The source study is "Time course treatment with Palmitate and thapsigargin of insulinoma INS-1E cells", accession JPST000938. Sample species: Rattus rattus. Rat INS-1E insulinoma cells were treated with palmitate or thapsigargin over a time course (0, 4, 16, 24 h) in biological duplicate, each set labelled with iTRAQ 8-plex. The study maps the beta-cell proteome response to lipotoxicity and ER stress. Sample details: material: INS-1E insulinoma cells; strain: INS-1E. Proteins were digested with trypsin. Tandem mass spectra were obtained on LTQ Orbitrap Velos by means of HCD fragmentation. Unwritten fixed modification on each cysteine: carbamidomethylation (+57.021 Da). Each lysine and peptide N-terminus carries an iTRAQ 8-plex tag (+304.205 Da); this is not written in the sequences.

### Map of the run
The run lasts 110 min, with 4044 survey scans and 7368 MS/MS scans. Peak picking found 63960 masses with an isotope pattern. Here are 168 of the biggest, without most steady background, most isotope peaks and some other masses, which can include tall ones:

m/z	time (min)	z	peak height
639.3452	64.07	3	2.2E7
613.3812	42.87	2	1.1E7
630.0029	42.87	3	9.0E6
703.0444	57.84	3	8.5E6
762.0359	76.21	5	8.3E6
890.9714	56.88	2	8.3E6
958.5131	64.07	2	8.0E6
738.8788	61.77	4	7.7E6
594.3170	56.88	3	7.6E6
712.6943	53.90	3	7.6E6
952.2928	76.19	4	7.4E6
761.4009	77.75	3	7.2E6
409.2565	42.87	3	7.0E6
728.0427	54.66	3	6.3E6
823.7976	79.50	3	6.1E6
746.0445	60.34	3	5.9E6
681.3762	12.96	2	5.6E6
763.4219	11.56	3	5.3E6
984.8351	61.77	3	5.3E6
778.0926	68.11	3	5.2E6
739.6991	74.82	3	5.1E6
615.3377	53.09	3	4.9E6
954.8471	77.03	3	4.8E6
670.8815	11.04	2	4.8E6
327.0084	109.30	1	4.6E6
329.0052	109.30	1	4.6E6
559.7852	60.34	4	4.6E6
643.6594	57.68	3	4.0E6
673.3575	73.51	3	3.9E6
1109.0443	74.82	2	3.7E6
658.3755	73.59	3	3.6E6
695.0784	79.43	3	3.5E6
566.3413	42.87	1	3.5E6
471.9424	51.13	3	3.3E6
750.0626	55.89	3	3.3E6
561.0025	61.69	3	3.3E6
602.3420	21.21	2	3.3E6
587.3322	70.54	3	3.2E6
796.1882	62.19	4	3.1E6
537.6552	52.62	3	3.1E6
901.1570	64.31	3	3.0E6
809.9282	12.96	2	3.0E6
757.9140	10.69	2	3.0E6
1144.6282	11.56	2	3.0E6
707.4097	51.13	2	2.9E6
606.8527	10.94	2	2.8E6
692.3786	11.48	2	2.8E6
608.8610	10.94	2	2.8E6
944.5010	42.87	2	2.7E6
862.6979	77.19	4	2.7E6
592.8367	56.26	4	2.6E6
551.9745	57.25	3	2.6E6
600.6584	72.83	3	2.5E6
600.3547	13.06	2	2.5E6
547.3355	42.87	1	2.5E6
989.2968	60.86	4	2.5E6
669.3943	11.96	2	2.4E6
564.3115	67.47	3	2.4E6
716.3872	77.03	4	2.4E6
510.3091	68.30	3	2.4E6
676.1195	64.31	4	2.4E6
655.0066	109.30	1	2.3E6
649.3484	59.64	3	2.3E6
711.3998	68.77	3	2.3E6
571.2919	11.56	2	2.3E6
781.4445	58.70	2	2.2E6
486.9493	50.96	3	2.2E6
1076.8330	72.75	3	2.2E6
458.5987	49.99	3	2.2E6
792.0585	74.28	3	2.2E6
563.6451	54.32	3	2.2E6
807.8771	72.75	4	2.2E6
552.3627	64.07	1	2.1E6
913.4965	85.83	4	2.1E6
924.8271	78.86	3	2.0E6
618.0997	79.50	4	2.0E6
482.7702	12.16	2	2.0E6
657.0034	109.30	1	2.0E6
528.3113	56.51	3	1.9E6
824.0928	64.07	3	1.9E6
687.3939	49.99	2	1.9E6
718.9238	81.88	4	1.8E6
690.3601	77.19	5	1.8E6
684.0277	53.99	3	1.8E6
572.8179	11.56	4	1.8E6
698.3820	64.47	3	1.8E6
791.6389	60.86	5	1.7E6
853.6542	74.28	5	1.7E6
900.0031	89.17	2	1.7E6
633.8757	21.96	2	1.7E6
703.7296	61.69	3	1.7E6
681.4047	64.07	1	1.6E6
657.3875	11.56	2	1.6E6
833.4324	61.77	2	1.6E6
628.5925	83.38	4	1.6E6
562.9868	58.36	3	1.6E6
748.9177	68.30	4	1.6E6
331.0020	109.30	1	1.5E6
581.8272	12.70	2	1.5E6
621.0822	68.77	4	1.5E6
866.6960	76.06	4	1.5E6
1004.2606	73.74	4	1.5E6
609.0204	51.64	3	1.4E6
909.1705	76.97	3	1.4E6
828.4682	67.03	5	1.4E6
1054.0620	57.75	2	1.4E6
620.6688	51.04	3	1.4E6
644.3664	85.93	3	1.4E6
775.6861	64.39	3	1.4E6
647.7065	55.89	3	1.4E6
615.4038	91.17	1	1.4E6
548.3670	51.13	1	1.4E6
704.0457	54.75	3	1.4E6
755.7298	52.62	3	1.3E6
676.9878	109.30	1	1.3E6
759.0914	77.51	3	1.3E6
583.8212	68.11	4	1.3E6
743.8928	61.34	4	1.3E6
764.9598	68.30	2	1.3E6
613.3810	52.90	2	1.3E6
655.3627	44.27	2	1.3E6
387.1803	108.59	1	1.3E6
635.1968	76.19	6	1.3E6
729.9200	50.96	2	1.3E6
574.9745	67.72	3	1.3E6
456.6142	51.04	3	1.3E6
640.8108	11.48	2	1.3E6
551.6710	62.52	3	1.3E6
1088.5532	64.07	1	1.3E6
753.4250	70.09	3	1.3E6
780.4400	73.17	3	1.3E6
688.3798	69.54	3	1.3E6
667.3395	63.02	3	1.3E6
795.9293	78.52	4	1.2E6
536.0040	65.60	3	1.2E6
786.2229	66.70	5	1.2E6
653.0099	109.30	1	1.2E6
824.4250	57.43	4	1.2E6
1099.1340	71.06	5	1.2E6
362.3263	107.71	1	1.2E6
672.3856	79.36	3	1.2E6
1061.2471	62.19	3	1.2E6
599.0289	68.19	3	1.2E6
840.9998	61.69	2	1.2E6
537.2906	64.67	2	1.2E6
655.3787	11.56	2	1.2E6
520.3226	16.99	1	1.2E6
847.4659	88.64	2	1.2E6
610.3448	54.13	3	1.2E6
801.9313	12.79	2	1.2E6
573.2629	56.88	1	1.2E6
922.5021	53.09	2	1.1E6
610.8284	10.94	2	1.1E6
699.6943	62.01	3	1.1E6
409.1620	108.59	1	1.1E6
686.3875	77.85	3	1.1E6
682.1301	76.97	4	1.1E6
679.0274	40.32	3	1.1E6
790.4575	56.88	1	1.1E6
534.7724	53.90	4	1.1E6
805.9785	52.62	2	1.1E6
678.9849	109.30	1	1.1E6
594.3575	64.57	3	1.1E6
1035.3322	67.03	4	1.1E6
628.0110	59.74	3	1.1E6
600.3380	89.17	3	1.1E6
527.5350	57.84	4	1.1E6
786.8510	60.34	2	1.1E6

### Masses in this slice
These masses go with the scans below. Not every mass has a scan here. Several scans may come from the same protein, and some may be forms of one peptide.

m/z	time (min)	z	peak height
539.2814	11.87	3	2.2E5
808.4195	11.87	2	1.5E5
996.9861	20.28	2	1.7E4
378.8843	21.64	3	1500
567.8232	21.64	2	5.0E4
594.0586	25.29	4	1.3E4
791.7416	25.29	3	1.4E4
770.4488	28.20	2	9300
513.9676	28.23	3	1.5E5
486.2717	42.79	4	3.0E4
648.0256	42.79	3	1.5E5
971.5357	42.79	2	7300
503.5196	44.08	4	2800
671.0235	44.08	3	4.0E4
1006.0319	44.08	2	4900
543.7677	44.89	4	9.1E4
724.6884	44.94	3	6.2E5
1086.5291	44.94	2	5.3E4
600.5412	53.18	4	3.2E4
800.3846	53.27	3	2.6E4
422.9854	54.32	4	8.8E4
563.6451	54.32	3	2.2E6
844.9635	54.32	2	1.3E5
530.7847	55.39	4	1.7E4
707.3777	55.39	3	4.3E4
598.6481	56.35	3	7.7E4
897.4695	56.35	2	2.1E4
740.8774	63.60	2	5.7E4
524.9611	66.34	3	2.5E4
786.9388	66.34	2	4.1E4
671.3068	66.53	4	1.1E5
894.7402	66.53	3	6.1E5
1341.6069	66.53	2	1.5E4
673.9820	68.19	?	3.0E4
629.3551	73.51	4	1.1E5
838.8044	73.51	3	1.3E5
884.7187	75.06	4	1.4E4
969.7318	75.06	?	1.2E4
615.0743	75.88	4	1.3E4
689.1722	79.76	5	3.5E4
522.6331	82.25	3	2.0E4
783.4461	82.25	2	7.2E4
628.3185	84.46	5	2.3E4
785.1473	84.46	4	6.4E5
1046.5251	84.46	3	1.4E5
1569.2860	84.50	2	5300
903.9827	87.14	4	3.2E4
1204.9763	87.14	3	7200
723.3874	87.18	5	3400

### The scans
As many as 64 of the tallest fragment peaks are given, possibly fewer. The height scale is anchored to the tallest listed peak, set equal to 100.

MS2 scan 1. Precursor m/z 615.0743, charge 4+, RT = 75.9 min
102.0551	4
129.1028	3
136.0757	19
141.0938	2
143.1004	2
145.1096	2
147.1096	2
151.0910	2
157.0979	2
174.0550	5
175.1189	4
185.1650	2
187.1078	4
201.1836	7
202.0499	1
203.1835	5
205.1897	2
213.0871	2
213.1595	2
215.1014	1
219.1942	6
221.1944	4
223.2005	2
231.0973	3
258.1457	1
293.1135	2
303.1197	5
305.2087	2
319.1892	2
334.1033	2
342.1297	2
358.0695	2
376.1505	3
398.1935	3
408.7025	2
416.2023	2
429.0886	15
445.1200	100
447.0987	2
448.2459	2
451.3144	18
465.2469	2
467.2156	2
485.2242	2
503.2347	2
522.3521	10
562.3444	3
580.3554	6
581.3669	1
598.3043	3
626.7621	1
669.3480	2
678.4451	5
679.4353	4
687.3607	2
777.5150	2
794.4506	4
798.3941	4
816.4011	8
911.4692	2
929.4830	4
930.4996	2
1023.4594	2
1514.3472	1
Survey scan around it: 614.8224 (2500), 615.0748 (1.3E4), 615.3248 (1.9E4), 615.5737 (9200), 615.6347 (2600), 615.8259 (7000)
Sequence: no confident match

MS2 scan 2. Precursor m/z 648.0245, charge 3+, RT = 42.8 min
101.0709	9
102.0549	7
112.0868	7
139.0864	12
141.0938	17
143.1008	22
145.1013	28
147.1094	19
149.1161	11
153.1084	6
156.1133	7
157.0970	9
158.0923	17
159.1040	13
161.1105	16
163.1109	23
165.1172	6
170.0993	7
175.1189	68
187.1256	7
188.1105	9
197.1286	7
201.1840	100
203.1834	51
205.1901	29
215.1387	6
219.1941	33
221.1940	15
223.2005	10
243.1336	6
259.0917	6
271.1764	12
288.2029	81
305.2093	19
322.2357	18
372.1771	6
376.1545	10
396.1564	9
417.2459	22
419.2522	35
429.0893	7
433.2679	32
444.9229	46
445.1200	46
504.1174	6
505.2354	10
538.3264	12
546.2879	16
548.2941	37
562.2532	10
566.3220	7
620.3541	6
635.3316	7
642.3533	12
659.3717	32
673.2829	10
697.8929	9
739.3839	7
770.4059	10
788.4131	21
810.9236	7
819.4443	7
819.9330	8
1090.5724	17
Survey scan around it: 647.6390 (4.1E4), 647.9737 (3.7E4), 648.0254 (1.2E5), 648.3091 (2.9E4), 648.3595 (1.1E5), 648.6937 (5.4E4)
Sequence: QDSSKELEELR, probability 99%
Identified fragments: 175.1189 y(1), 288.2029 y(2), 417.2459 y(3), 546.2879 y(4), 659.3717 y(5), 788.4131 y(6), 697.8929 y(9) 2+, 433.2679 b(1), 548.2941 b(2), 635.3316 b(3), 642.3533 b(6) 2+, 158.0923 y(1)-NH3, 271.1764 y(2)-NH3, 770.4059 y(6)-H2O, 372.1771 ELE internal, 101.0709 immonium Q, 102.0549 immonium E, 112.0868 immonium R-NH3, 305.2093 intact tag

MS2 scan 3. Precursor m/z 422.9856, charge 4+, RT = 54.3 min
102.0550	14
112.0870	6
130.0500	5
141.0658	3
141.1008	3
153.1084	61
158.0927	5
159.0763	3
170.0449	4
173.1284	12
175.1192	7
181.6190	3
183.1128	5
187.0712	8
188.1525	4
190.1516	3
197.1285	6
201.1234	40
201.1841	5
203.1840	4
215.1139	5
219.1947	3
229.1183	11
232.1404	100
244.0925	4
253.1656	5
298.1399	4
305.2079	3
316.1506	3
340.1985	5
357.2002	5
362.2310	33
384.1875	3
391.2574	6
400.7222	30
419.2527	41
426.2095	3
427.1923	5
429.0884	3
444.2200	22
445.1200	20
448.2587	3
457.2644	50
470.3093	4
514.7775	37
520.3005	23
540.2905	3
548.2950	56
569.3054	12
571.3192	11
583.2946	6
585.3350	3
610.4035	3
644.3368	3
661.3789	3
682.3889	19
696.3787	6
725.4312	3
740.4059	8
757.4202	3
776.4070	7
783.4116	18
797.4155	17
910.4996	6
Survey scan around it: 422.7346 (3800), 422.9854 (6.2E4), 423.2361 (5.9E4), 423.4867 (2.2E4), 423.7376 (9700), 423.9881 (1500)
Sequence: GGELDISLRPDGR, probability 99%
Identified fragments: 175.1192 y(1), 232.1404 y(2), 444.2200 y(4), 400.7222 y(7) 2+, 457.2644 y(8) 2+, 514.7775 y(9) 2+, 571.3192 y(10) 2+, 362.2310 b(1), 419.2527 b(2), 548.2950 b(3), 661.3789 b(4), 776.4070 b(5), 158.0927 y(1)-NH3, 215.1139 y(2)-NH3, 426.2095 y(4)-H2O, 427.1923 y(4)-NH3, 583.2946 y(5)-NH3, 696.3787 y(6)-NH3, 783.4116 y(7)-NH3, 448.2587 y(8)-H2O 2+, 391.2574 a(2), 520.3005 a(3), 159.0763 GE-CO internal, 173.1284 IS-CO internal, 183.1128 IS-H2O internal, 187.0712 GE internal, 201.1234 IS internal, 229.1183 LD internal, 298.1399 DIS-H2O internal, 316.1506 DIS internal, 470.3093 ISLR internal, 102.0550 immonium E, 112.0870 immonium R-NH3, 305.2079 intact tag

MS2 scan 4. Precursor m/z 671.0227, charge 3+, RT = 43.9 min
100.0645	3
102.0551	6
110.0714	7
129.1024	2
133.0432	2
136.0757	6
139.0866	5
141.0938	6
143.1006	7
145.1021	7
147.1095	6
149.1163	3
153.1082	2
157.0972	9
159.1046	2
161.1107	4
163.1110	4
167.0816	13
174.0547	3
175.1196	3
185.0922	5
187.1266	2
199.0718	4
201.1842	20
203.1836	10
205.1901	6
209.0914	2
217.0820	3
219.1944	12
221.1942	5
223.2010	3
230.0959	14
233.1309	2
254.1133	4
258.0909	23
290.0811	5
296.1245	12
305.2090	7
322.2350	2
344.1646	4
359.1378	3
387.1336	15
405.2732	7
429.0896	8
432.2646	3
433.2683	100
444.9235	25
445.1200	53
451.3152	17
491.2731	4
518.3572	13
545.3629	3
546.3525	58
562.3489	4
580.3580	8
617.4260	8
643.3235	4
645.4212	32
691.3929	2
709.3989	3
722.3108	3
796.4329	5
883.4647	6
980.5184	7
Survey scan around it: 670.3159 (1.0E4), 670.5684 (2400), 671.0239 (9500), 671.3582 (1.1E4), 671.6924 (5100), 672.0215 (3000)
Sequence: QIVPCEPSSEEK, probability 99%
Identified fragments: 451.3152 y(1), 580.3580 y(2), 709.3989 y(3), 796.4329 y(4), 883.4647 y(5), 980.5184 y(6), 433.2683 b(1), 546.3525 b(2), 645.4212 b(3), 562.3489 y(2)-H2O, 691.3929 y(3)-H2O, 405.2732 a(1), 518.3572 a(2), 617.4260 a(3), 157.0972 PS-CO internal, 167.0816 PS-H2O internal, 185.0922 PS internal, 199.0718 SE-H2O internal, 217.0820 SE internal, 230.0959 PC-CO internal, 258.0909 PC internal, 290.0811 CE internal, 387.1336 PCE internal, 102.0551 immonium E, 133.0432 immonium C(cam), 305.2090 intact tag

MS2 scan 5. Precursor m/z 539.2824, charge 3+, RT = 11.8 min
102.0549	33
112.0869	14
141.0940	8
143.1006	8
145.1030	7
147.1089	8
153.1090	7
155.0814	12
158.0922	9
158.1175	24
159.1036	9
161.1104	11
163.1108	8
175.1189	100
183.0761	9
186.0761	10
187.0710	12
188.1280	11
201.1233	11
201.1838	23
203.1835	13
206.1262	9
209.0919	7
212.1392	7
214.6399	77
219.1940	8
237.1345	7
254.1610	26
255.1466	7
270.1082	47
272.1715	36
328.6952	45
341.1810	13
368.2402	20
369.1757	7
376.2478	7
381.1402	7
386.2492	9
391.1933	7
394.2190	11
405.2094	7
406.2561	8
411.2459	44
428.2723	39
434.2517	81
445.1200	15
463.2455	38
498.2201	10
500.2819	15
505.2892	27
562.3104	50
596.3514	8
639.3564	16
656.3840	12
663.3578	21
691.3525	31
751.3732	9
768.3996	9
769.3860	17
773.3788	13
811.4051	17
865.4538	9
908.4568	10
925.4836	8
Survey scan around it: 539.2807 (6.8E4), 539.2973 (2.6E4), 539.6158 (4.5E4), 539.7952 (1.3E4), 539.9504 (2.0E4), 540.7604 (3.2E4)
Sequence: EAGEPGDVEPRR, probability 99%
Identified fragments: 175.1189 y(1), 428.2723 y(3), 214.6399 y(3) 2+, 656.3840 y(5), 328.6952 y(5) 2+, 925.4836 y(8), 463.2455 y(8) 2+, 434.2517 b(1), 505.2892 b(2), 562.3104 b(3), 691.3525 b(4), 158.0922 y(1)-NH3, 411.2459 y(3)-NH3, 206.1262 y(3)-NH3 2+, 639.3564 y(5)-NH3, 811.4051 y(7)-NH3, 908.4568 y(8)-NH3, 406.2561 a(1), 663.3578 a(4), 155.0814 PG internal, 187.0710 GE internal, 254.1610 PR internal, 270.1082 PGD internal, 369.1757 PGDV internal, 498.2201 PGDVE internal, 102.0549 immonium E, 112.0869 immonium R-NH3

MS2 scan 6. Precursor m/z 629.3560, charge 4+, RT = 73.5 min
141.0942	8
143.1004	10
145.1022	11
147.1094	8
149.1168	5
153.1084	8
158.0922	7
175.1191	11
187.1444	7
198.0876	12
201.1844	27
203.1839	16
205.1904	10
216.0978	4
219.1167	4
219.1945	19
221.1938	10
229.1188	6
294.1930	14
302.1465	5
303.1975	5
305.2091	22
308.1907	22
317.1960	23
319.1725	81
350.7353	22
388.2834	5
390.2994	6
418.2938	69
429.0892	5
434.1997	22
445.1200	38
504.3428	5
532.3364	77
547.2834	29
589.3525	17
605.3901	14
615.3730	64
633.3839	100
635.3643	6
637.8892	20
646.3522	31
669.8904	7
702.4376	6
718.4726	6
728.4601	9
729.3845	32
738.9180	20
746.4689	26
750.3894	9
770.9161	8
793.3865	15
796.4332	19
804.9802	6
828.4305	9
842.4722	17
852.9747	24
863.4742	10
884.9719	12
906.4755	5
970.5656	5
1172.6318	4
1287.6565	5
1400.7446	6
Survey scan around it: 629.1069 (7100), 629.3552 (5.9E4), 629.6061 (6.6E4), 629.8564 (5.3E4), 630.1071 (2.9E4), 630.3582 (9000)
Sequence: LNTIIDSDKIM(ox)VLDSGR, probability 99%
Identified fragments: 175.1191 y(1), 319.1725 y(3), 434.1997 y(4), 547.2834 y(5), 646.3522 y(6), 793.3865 y(7), 906.4755 y(8), 669.8904 y(9) 2+, 770.9161 y(11) 2+, 828.4305 y(12) 2+, 884.9719 y(13) 2+, 418.2938 b(1), 532.3364 b(2), 633.3839 b(3), 746.4689 b(4), 804.9802 b(9) 2+, 158.0922 y(1)-NH3, 302.1465 y(3)-NH3, 729.3845 y(7)-CH4SO, 842.4722 y(8)-CH4SO, 637.8892 y(9)-CH4SO 2+, 738.9180 y(11)-CH4SO 2+, 796.4332 y(12)-CH4SO 2+, 852.9747 y(13)-CH4SO 2+, 615.3730 b(3)-H2O, 728.4601 b(4)-H2O, 390.2994 a(1), 504.3428 a(2), 605.3901 a(3), 718.4726 a(4), 198.0876 NT-H2O internal, 216.0978 NT internal, 229.1188 ID internal, 635.3643 SDK internal, 750.3894 DSDK internal, 305.2091 intact tag

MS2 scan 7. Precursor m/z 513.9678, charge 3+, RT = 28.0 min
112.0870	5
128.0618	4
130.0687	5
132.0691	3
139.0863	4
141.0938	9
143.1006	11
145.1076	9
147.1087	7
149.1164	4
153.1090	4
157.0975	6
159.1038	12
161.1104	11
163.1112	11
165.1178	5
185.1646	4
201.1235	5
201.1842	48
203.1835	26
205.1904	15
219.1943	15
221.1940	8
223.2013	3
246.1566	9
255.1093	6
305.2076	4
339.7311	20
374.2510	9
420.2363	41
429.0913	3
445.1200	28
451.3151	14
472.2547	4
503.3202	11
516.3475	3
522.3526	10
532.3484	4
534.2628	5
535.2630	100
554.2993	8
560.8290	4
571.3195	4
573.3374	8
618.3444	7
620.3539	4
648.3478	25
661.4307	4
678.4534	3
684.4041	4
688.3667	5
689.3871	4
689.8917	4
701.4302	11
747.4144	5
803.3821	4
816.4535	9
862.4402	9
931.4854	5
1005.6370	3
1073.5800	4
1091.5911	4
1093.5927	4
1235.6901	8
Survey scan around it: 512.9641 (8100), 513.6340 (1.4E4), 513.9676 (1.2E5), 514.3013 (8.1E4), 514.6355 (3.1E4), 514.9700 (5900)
Sequence: DDIVDRAK, probability 99%
Identified fragments: 451.3151 y(1), 522.3526 y(2), 678.4534 y(3), 339.7311 y(3) 2+, 1005.6370 y(6), 503.3202 y(6) 2+, 560.8290 y(7) 2+, 420.2363 b(1), 535.2630 b(2), 648.3478 b(3), 747.4144 b(4), 862.4402 b(5), 661.4307 y(3)-NH3, 620.3539 a(3), 112.0870 immonium R-NH3, 305.2076 intact tag

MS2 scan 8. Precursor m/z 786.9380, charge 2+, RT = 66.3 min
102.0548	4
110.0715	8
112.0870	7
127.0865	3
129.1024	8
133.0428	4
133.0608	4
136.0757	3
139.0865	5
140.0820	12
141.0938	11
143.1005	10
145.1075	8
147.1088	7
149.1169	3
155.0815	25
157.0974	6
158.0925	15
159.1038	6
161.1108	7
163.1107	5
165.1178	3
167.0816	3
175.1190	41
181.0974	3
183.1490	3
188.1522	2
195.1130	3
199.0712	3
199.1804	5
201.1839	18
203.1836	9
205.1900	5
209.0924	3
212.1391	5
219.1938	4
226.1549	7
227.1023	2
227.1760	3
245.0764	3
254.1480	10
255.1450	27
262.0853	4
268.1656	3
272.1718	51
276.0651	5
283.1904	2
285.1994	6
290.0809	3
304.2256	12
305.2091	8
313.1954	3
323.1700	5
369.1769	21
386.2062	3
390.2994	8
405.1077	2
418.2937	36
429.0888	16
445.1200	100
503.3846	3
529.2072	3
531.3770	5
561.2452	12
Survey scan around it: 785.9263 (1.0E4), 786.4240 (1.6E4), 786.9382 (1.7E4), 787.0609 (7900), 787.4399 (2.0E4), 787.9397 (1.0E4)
Sequence: LLLPGVDCEPR, probability 99%
Identified fragments: 175.1190 y(1), 272.1718 y(2), 561.2452 y(4), 418.2937 b(1), 531.3770 b(2), 158.0925 y(1)-NH3, 255.1450 y(2)-NH3, 390.2994 a(1), 503.3846 a(2), 254.1480 PGV internal, 268.1656 LPG internal, 369.1769 PGVD internal, 405.1077 DCE internal, 529.2072 PGVDC internal, 102.0548 immonium E, 112.0870 immonium R-NH3, 133.0428 immonium C(cam), 305.2091 intact tag

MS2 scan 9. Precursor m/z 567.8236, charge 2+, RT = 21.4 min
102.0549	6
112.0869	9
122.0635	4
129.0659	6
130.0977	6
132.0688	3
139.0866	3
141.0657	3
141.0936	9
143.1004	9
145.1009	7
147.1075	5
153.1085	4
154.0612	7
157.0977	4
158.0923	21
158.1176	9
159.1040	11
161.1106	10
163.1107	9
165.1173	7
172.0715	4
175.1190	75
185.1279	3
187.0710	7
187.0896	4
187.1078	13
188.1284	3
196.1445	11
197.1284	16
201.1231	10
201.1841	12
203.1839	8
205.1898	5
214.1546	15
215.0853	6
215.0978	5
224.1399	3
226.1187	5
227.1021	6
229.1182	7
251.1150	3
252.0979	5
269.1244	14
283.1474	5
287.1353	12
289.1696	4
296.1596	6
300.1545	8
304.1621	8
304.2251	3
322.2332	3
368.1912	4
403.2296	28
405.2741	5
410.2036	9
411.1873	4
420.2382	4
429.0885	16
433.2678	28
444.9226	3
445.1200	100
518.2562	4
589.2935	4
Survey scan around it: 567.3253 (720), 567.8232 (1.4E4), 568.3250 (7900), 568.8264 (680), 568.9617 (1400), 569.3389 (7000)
Sequence: QIADVER, probability 99%
Identified fragments: 175.1190 y(1), 304.1621 y(2), 403.2296 y(3), 518.2562 y(4), 589.2935 y(5), 433.2678 b(1), 158.0923 y(1)-NH3, 287.1353 y(2)-NH3, 405.2741 a(1), 300.1545 IAD internal, 102.0549 immonium E, 112.0869 immonium R-NH3

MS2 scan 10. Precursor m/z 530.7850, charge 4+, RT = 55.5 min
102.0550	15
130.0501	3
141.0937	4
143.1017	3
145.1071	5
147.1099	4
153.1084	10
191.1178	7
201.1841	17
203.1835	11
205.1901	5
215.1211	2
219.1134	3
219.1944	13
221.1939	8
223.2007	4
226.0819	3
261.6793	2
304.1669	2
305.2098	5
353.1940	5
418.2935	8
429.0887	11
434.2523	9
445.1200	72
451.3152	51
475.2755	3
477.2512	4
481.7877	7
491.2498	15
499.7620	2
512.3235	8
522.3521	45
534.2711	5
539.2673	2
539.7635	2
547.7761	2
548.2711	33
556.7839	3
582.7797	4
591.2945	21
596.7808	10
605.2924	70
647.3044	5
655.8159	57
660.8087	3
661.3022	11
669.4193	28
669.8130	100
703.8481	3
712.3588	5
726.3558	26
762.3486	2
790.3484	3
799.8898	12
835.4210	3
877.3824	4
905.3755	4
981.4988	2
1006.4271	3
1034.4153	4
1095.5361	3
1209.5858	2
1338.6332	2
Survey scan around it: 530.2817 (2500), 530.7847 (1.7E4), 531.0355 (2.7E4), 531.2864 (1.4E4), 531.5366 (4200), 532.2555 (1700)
Sequence: EDRFENNELFAK, probability 99%
Identified fragments: 451.3152 y(1), 522.3521 y(2), 261.6793 y(2) 2+, 669.4193 y(3), 434.2523 b(1), 353.1940 b(3) 2+, 981.4988 b(5), 491.2498 b(5) 2+, 1095.5361 b(6), 548.2711 b(6) 2+, 1209.5858 b(7), 605.2924 b(7) 2+, 1338.6332 b(8), 669.8130 b(8) 2+, 726.3558 b(9) 2+, 799.8898 b(10) 2+, 835.4210 b(11) 2+, 539.2673 b(6)-H2O 2+, 539.7635 b(6)-NH3 2+, 596.7808 b(7)-NH3 2+, 660.8087 b(8)-H2O 2+, 661.3022 b(8)-NH3 2+, 191.1178 FA-CO internal, 219.1134 FA internal, 102.0550 immonium E, 305.2098 intact tag

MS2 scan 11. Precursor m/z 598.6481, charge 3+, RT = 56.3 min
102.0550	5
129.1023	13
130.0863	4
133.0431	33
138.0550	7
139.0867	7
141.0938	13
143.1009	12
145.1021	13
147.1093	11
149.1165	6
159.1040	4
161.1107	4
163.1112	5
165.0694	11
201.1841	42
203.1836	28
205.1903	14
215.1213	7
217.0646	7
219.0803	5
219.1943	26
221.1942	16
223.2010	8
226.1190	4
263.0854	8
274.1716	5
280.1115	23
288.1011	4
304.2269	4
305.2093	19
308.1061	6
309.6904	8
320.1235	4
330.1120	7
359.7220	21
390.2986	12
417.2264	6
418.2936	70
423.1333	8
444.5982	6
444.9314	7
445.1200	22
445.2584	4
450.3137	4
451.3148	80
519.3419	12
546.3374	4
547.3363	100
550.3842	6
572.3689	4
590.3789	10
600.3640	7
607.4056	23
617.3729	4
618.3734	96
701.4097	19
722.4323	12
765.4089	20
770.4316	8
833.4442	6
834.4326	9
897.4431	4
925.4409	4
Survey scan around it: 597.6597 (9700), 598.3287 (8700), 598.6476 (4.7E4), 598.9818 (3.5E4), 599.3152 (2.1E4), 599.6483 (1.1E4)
Sequence: LEAM(ox)CFDGVK, probability 99%
Identified fragments: 451.3148 y(1), 550.3842 y(2), 607.4056 y(3), 722.4323 y(4), 418.2936 b(1), 547.3363 b(2), 618.3734 b(3), 765.4089 b(4), 925.4409 b(5), 600.3640 b(3)-H2O, 701.4097 b(4)-CH4SO, 390.2986 a(1), 519.3419 a(2), 590.3789 a(3), 897.4431 a(5), 219.0803 AM(ox) internal, 280.1115 CF-CO internal, 308.1061 CF internal, 320.1235 FDG internal, 423.1333 CFD internal, 102.0550 immonium E, 133.0431 immonium C(cam), 305.2093 intact tag

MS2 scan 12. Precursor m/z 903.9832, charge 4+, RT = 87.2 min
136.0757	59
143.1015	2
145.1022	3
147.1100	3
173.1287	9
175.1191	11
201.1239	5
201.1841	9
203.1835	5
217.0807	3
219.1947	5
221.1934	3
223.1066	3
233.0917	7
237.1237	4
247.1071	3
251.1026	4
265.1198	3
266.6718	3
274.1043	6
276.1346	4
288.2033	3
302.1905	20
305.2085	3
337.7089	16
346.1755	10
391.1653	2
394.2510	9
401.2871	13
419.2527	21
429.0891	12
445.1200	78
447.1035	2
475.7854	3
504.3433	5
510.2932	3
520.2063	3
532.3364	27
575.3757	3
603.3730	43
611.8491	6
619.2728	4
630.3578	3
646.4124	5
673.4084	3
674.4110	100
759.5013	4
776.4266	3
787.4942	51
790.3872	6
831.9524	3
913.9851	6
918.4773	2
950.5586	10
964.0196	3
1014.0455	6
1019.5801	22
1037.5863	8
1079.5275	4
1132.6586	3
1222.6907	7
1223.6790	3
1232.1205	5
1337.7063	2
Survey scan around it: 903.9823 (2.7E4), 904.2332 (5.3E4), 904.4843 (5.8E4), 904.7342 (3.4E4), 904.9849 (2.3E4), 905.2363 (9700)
Sequence: NLAALYSIGDTYTVFQTLDKCNDIIR, probability 99%
Identified fragments: 175.1191 y(1), 288.2033 y(2), 401.2871 y(3), 630.3578 y(5), 790.3872 y(6), 1222.6907 y(7), 611.8491 y(7) 2+, 1337.7063 y(8), 776.4266 y(10) 2+, 913.9851 y(12) 2+, 1014.0455 y(14) 2+, 1232.1205 y(18) 2+, 419.2527 b(1), 532.3364 b(2), 603.3730 b(3), 674.4110 b(4), 787.4942 b(5), 950.5586 b(6), 1037.5863 b(7), 831.9524 y(11)-NH3 2+, 1019.5801 b(7)-H2O, 1132.6586 b(8)-H2O, 504.3433 a(2), 575.3757 a(3), 646.4124 a(4), 759.5013 a(5), 173.1287 SI-CO internal, 201.1239 SI internal, 217.0807 DT internal, 223.1066 YS-CO internal, 233.0917 YS-H2O internal, 237.1237 TY-CO internal, 247.1071 TY-H2O internal, 251.1026 YS internal, 265.1198 TY internal, 274.1043 GDT internal, 276.1346 FQ internal, 136.0757 immonium Y, 305.2085 intact tag, 1223.6790 y(7) isotope

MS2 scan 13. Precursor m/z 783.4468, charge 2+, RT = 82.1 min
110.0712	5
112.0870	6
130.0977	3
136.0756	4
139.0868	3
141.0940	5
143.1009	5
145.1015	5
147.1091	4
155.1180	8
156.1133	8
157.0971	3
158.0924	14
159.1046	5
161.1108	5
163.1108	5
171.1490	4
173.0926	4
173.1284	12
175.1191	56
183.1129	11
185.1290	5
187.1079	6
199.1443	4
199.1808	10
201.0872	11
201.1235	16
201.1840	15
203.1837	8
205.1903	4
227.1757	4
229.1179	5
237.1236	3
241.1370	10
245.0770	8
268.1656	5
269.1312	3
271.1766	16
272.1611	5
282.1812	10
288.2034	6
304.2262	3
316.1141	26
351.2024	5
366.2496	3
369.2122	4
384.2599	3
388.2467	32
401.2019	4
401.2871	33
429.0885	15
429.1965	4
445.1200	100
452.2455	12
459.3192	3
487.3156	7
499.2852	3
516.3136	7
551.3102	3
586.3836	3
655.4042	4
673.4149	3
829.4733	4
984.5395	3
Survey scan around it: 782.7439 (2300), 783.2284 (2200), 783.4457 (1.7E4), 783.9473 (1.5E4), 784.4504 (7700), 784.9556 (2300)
Sequence: M(ox)VVSIAEDLLR, probability 99%
Identified fragments: 175.1191 y(1), 288.2034 y(2), 401.2871 y(3), 516.3136 y(4), 829.4733 y(7), 452.2455 b(1), 551.3102 b(2), 158.0924 y(1)-NH3, 271.1766 y(2)-NH3, 384.2599 y(3)-NH3, 499.2852 y(4)-NH3, 487.3156 b(2)-CH4SO, 586.3836 b(3)-CH4SO, 673.4149 b(4)-CH4SO, 272.1611 SIA internal, 316.1141 AED internal, 401.2019 SIAE internal, 429.1965 IAED internal, 112.0870 immonium R-NH3

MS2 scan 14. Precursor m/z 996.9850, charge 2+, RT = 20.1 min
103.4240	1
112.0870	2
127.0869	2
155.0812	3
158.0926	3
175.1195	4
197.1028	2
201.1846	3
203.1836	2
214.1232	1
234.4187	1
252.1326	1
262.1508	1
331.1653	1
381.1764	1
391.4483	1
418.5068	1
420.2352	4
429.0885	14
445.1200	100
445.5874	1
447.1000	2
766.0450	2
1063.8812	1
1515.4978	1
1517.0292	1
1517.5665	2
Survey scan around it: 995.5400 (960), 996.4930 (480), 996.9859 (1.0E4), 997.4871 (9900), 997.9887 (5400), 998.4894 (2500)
Sequence: no reliable match

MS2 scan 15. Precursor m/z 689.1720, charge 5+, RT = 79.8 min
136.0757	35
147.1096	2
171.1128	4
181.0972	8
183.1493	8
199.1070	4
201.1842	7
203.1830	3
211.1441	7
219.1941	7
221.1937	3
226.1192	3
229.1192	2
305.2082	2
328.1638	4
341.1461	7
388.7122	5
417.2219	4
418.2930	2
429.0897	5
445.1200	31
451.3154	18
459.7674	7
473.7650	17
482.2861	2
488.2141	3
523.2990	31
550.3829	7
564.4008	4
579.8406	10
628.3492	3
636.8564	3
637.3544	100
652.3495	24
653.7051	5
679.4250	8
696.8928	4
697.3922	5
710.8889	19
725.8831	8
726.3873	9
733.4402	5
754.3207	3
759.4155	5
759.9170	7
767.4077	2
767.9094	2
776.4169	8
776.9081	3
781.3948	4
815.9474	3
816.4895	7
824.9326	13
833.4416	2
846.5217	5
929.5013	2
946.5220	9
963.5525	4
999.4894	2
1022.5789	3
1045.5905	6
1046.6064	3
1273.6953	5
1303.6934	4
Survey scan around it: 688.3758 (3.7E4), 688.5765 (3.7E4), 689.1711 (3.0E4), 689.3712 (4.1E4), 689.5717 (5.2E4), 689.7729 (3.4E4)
Sequence: RAEDGIVLDFPLYPTFPQDFHEVK, probability 99%
Identified fragments: 451.3154 y(1), 550.3829 y(2), 679.4250 y(3), 816.4895 y(4), 963.5525 y(5), 1303.6934 y(8), 652.3495 y(8) 2+, 725.8831 y(9) 2+, 824.9326 y(11) 2+, 776.4169 b(4), 388.7122 b(4) 2+, 833.4416 b(5), 417.2219 b(5) 2+, 946.5220 b(6), 473.7650 b(6) 2+, 1045.5905 b(7), 523.2990 b(7) 2+, 579.8406 b(8) 2+, 1273.6953 b(9), 637.3544 b(9) 2+, 710.8889 b(10) 2+, 759.4155 b(11) 2+, 767.4077 y(10)-H2O 2+, 929.5013 b(6)-NH3, 628.3492 b(9)-H2O 2+, 171.1128 GI internal, 181.0972 PT-H2O internal, 183.1493 PL-CO internal, 199.1070 PT internal, 211.1441 PL internal, 226.1192 PQ internal, 229.1192 LD internal, 341.1461 PQD internal, 488.2141 FPQD internal, 754.3207 PQDFHE internal, 136.0757 immonium Y, 305.2082 intact tag, 726.3873 y(9) 2+ isotope, 759.9170 b(11) 2+ isotope, 767.9094 y(10)-H2O 2+ isotope, 1046.6064 b(7) isotope

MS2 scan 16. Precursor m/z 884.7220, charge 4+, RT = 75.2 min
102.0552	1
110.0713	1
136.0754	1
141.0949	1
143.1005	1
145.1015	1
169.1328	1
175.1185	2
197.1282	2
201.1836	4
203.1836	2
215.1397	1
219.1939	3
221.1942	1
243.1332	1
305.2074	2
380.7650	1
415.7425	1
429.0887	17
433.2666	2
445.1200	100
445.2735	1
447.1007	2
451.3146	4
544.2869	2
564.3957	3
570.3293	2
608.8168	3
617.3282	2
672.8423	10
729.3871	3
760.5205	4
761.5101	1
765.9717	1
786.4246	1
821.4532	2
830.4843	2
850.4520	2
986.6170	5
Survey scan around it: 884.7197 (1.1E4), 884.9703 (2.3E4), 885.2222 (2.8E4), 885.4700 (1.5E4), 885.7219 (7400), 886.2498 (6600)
Sequence: QHFIQEEQILEIDCTM(ox)LTPEPVLK, probability 99%
Identified fragments: 451.3146 y(1), 564.3957 y(2), 760.5205 y(4), 380.7650 y(4) 2+, 445.2735 y(5) 2+, 986.6170 y(6), 433.2666 b(1), 570.3293 b(2), 830.4843 b(4), 415.7425 b(4) 2+, 544.2869 b(6) 2+, 608.8168 b(7) 2+, 672.8423 b(8) 2+, 729.3871 b(9) 2+, 850.4520 b(11) 2+, 102.0552 immonium E, 110.0713 immonium H, 305.2074 intact tag

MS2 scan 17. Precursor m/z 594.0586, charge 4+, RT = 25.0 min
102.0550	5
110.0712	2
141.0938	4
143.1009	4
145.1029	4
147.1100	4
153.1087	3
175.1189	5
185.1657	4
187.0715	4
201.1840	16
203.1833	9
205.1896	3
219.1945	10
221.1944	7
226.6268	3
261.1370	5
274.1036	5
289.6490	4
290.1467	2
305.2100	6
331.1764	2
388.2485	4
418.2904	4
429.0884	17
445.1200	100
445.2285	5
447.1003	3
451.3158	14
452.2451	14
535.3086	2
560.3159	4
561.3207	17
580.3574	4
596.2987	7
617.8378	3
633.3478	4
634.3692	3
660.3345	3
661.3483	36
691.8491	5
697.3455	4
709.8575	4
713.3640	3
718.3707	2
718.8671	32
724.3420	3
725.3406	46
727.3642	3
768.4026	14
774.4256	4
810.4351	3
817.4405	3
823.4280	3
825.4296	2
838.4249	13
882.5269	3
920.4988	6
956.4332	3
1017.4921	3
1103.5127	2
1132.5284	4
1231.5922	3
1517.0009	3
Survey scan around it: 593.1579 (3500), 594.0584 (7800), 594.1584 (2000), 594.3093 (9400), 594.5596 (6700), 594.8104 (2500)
Sequence: M(ox)SGEIVDSSRAPGGEEK, probability 99%
Identified fragments: 451.3158 y(1), 580.3574 y(2), 823.4280 y(5), 920.4988 y(6), 617.8378 y(9) 2+, 661.3483 y(10) 2+, 718.8671 y(11) 2+, 768.4026 y(12) 2+, 445.2285 y(14) 4+, 452.2451 b(1), 596.2987 b(3), 725.3406 b(4), 838.4249 b(5), 691.8491 b(10) 2+, 727.3642 b(11) 2+, 709.8575 y(11)-H2O 2+, 774.4256 b(5)-CH4SO, 718.3707 b(11)-H2O 2+, 697.3455 a(4), 810.4351 a(5), 274.1036 SGE internal, 331.1764 SSR internal, 102.0550 immonium E, 305.2100 intact tag

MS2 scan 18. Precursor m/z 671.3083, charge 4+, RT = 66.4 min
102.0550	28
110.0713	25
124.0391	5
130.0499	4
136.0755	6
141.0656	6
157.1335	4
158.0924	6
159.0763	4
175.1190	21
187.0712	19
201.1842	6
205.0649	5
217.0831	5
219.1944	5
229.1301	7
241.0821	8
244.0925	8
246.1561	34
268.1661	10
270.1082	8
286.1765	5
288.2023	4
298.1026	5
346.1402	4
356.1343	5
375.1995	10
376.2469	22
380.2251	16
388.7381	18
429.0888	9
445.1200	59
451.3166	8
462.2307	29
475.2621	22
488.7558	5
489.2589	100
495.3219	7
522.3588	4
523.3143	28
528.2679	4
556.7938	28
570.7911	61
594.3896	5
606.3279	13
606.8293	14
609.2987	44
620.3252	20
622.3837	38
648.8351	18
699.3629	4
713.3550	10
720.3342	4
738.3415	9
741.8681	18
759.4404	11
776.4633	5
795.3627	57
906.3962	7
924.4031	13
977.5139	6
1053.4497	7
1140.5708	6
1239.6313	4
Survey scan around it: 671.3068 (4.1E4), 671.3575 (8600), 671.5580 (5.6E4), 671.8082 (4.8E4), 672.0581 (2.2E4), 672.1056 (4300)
Sequence: AFVHW(diox)YVGEGM(ox)EEGEFSEAR, probability 90%
Identified fragments: 175.1190 y(1), 246.1561 y(2), 375.1995 y(3), 462.2307 y(4), 609.2987 y(5), 738.3415 y(6), 795.3627 y(7), 924.4031 y(8), 1053.4497 y(9), 376.2469 b(1), 523.3143 b(2), 622.3837 b(3), 759.4404 b(4), 380.2251 b(4) 2+, 977.5139 b(5), 489.2589 b(5) 2+, 1140.5708 b(6), 570.7911 b(6) 2+, 1239.6313 b(7), 620.3252 b(7) 2+, 648.8351 b(8) 2+, 713.3550 b(9) 2+, 741.8681 b(10) 2+, 158.0924 y(1)-NH3, 229.1301 y(2)-NH3, 720.3342 y(6)-H2O, 906.3962 y(8)-H2O, 495.3219 a(2), 594.3896 a(3), 159.0763 GE-CO internal, 187.0712 GE internal, 205.0649 GM(ox) internal, 217.0831 SE internal, 244.0925 GEG internal, 356.1343 HW(diox) internal, 102.0550 immonium E, 110.0713 immonium H, 136.0755 immonium Y

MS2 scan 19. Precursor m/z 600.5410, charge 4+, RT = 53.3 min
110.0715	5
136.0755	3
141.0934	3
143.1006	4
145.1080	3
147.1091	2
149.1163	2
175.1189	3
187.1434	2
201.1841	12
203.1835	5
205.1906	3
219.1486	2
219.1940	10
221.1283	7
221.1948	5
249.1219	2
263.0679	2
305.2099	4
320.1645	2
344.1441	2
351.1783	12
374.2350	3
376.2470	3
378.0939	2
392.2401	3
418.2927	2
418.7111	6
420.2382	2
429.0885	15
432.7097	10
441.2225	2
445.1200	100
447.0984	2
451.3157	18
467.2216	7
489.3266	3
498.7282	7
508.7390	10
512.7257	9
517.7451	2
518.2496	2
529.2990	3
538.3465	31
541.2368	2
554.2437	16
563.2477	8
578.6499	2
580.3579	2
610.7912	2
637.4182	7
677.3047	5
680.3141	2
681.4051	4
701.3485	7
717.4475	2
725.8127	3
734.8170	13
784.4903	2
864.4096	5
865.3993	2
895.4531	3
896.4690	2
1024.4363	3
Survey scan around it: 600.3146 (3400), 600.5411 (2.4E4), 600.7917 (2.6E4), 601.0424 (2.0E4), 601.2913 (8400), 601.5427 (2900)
Sequence: SHGDYCTLDDM(ox)FVSK, probability 99%
Identified fragments: 451.3157 y(1), 538.3465 y(2), 637.4182 y(3), 784.4903 y(4), 392.2401 b(1), 529.2990 b(2), 701.3485 b(4), 351.1783 b(4) 2+, 864.4096 b(5), 432.7097 b(5) 2+, 1024.4363 b(6), 512.7257 b(6) 2+, 563.2477 b(7) 2+, 677.3047 b(9) 2+, 734.8170 b(10) 2+, 554.2437 b(7)-H2O 2+, 610.7912 b(8)-H2O 2+, 725.8127 b(10)-H2O 2+, 344.1441 LDD internal, 378.0939 DDM(ox) internal, 110.0715 immonium H, 136.0755 immonium Y, 305.2099 intact tag, 865.3993 b(5) isotope

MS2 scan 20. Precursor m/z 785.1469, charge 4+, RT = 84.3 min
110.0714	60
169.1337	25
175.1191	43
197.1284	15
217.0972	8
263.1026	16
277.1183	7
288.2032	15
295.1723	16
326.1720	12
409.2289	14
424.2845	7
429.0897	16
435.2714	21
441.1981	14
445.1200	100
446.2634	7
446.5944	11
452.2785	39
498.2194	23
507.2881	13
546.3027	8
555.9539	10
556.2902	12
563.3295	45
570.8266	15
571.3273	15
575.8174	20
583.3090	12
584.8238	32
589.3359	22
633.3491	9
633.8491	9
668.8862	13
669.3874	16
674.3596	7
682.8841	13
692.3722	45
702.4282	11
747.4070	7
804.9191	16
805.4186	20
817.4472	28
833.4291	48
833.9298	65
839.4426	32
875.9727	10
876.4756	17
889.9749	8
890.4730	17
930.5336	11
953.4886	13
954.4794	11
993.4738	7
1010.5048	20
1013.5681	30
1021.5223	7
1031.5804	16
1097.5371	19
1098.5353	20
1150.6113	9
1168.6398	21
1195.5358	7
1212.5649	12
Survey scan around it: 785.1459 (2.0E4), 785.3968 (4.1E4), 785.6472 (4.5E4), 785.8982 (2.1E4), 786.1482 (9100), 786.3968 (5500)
Sequence: FHLDLTHPVEDGIFDSGNFEQFLR, probability 99%
Identified fragments: 175.1191 y(1), 288.2032 y(2), 435.2714 y(3), 563.3295 y(4), 692.3722 y(5), 839.4426 y(6), 953.4886 y(7), 1010.5048 y(8), 1097.5371 y(9), 1212.5649 y(10), 452.2785 b(1), 589.3359 b(2), 295.1723 b(2) 2+, 702.4282 b(3), 817.4472 b(4), 409.2289 b(4) 2+, 930.5336 b(5), 1031.5804 b(6), 1168.6398 b(7), 584.8238 b(7) 2+, 633.3491 b(8) 2+, 682.8841 b(9) 2+, 747.4070 b(10) 2+, 804.9191 b(11) 2+, 833.4291 b(12) 2+, 555.9539 b(12) 3+, 889.9749 b(13) 2+, 546.3027 y(4)-NH3, 674.3596 y(5)-H2O, 993.4738 y(8)-NH3, 1195.5358 y(10)-NH3, 571.3273 b(2)-H2O, 1013.5681 b(6)-H2O, 507.2881 b(6)-H2O 2+, 575.8174 b(7)-H2O 2+, 424.2845 a(1), 169.1337 PV-CO internal, 197.1284 PV internal, 263.1026 FD internal, 277.1183 FE internal, 326.1720 PVE internal, 441.1981 PVED internal, 498.2194 PVEDG internal, 110.0714 immonium H, 556.2902 b(12) 3+ isotope, 633.8491 b(8) 2+ isotope, 805.4186 b(11) 2+ isotope, 833.9298 b(12) 2+ isotope, 890.4730 b(13) 2+ isotope, 954.4794 y(7) isotope, 1098.5353 y(9) isotope

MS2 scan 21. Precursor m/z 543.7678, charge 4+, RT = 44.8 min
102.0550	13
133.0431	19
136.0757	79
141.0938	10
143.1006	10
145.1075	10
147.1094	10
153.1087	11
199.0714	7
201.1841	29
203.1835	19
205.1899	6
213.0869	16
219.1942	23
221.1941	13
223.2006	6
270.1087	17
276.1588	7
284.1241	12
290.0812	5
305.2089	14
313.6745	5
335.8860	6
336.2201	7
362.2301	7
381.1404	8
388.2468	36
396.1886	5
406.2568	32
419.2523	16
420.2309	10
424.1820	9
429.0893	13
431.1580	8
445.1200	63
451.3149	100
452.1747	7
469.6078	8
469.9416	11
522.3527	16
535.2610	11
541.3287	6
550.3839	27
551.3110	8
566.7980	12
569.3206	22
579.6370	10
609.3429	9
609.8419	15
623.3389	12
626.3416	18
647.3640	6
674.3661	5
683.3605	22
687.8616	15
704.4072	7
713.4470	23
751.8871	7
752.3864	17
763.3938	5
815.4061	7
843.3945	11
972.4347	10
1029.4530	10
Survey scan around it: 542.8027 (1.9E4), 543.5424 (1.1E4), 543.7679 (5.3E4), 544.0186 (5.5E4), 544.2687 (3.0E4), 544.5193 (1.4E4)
Sequence: TYGGCEGPDAM(ox)YVK, probability 99%
Identified fragments: 451.3149 y(1), 550.3839 y(2), 713.4470 y(3), 406.2568 b(1), 569.3206 b(2), 626.3416 b(3), 683.3605 b(4), 843.3945 b(5), 972.4347 b(6), 1029.4530 b(7), 551.3110 b(2)-H2O, 541.3287 a(2), 815.4061 a(5), 270.1087 GPD internal, 284.1241 EGP internal, 431.1580 PDAM(ox) internal, 102.0550 immonium E, 133.0431 immonium C(cam), 136.0757 immonium Y, 305.2089 intact tag

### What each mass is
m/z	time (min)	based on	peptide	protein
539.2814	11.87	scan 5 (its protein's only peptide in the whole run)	EAGEPGDVEPRR	G3bp1 (rests on one peptide)
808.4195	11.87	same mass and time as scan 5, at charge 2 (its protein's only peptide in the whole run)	EAGEPGDVEPRR	G3bp1 (rests on one peptide)
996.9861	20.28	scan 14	unlabelled	-
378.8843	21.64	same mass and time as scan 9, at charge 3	QIADVER	Diaph1
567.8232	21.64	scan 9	QIADVER	Diaph1
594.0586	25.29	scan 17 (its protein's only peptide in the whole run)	M(ox)SGEIVDSSRAPGGEEK	Mki67 (rests on one peptide)
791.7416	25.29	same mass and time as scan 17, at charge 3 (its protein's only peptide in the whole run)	M(ox)SGEIVDSSRAPGGEEK	Mki67 (rests on one peptide)
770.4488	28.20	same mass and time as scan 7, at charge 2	DDIVDRAK	Gars1
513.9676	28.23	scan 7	DDIVDRAK	Gars1
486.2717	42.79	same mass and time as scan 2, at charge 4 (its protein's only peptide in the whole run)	QDSSKELEELR	Sart3 (rests on one peptide)
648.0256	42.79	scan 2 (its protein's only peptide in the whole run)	QDSSKELEELR	Sart3 (rests on one peptide)
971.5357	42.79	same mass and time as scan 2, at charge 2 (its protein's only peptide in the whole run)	QDSSKELEELR	Sart3 (rests on one peptide)
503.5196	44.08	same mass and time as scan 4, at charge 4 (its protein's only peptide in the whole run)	QIVPCEPSSEEK	Spart (rests on one peptide)
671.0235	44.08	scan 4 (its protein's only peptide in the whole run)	QIVPCEPSSEEK	Spart (rests on one peptide)
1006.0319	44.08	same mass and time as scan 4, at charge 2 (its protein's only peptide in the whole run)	QIVPCEPSSEEK	Spart (rests on one peptide)
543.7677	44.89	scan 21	TYGGCEGPDAM(ox)YVK	Eloc
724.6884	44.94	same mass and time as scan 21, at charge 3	TYGGCEGPDAM(ox)YVK	Eloc
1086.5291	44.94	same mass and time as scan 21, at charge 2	TYGGCEGPDAM(ox)YVK	Eloc
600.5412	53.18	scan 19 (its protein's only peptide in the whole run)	SHGDYCTLDDM(ox)FVSK	Cwf19l2 (rests on one peptide)
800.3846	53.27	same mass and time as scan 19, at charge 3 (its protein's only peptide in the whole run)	SHGDYCTLDDM(ox)FVSK	Cwf19l2 (rests on one peptide)
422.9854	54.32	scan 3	GGELDISLRPDGR	Pbld
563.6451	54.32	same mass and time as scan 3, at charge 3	GGELDISLRPDGR	Pbld
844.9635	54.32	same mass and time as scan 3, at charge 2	GGELDISLRPDGR	Pbld
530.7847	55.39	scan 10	EDRFENNELFAK	Diaph1
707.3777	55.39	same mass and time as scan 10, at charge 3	EDRFENNELFAK	Diaph1
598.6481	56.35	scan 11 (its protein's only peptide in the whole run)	LEAM(ox)CFDGVK	a variant or close relative of Eif1a (rests on one peptide)
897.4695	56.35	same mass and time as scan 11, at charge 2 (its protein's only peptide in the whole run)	LEAM(ox)CFDGVK	a variant or close relative of Eif1a (rests on one peptide)
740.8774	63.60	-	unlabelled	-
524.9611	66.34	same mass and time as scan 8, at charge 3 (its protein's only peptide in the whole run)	LLLPGVDCEPR	Abtb3 (rests on one peptide)
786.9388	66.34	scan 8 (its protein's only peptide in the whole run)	LLLPGVDCEPR	Abtb3 (rests on one peptide)
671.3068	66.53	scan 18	AFVHW(diox)YVGEGM(ox)EEGEFSEAR	Tuba1a (or a close relative)
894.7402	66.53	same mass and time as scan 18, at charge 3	AFVHW(diox)YVGEGM(ox)EEGEFSEAR	Tuba1a (or a close relative)
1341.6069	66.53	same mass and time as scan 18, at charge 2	AFVHW(diox)YVGEGM(ox)EEGEFSEAR	Tuba1a (or a close relative)
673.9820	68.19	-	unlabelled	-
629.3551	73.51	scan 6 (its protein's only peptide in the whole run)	LNTIIDSDKIM(ox)VLDSGR	Abcc4 (rests on one peptide)
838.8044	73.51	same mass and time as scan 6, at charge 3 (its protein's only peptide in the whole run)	LNTIIDSDKIM(ox)VLDSGR	Abcc4 (rests on one peptide)
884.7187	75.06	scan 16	QHFIQEEQILEIDCTM(ox)LTPEPVLK	Gars1
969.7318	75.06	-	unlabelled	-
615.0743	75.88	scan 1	unlabelled	-
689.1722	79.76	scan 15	RAEDGIVLDFPLYPTFPQDFHEVK	Pbld
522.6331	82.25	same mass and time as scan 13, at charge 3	M(ox)VVSIAEDLLR	Heatr5b
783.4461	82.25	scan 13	M(ox)VVSIAEDLLR	Heatr5b
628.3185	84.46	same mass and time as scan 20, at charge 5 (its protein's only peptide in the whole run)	FHLDLTHPVEDGIFDSGNFEQFLR	Rpl22l1 (rests on one peptide)
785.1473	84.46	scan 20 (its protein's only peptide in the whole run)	FHLDLTHPVEDGIFDSGNFEQFLR	Rpl22l1 (rests on one peptide)
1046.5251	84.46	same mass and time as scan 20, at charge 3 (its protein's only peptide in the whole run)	FHLDLTHPVEDGIFDSGNFEQFLR	Rpl22l1 (rests on one peptide)
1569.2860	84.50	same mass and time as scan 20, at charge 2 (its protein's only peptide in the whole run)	FHLDLTHPVEDGIFDSGNFEQFLR	Rpl22l1 (rests on one peptide)
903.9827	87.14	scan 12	NLAALYSIGDTYTVFQTLDKCNDIIR	Heatr5b
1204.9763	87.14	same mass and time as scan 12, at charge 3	NLAALYSIGDTYTVFQTLDKCNDIIR	Heatr5b
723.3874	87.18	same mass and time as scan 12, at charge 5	NLAALYSIGDTYTVFQTLDKCNDIIR	Heatr5b

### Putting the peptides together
- Scans 3 and 15: 2 peptides of Phenazine biosynthesis-like domain-containing protein (Pbld, Q68G31, Rattus norvegicus). These scans cover residues 114-137 and 259-271 of its 288 residues.
- Scans 7 and 16: 2 peptides of Glycine--tRNA ligase (Gars1, Q5I0G4, Rattus norvegicus). These scans cover residues 105-112 and 156-179 of its 728 residues.
- Scans 9 and 10: 2 peptides of Protein diaphanous homolog 1 (Diaph1, F1M775, Rattus norvegicus). These scans cover residues 796-807 and 1058-1064 of its 1265 residues.
- Scans 12 and 13: 2 peptides of HEAT repeat containing 5B (Heatr5b, A0ABK0LGW6, Rattus norvegicus). These scans cover residues 83-108 and 537-547 of its 2078 residues.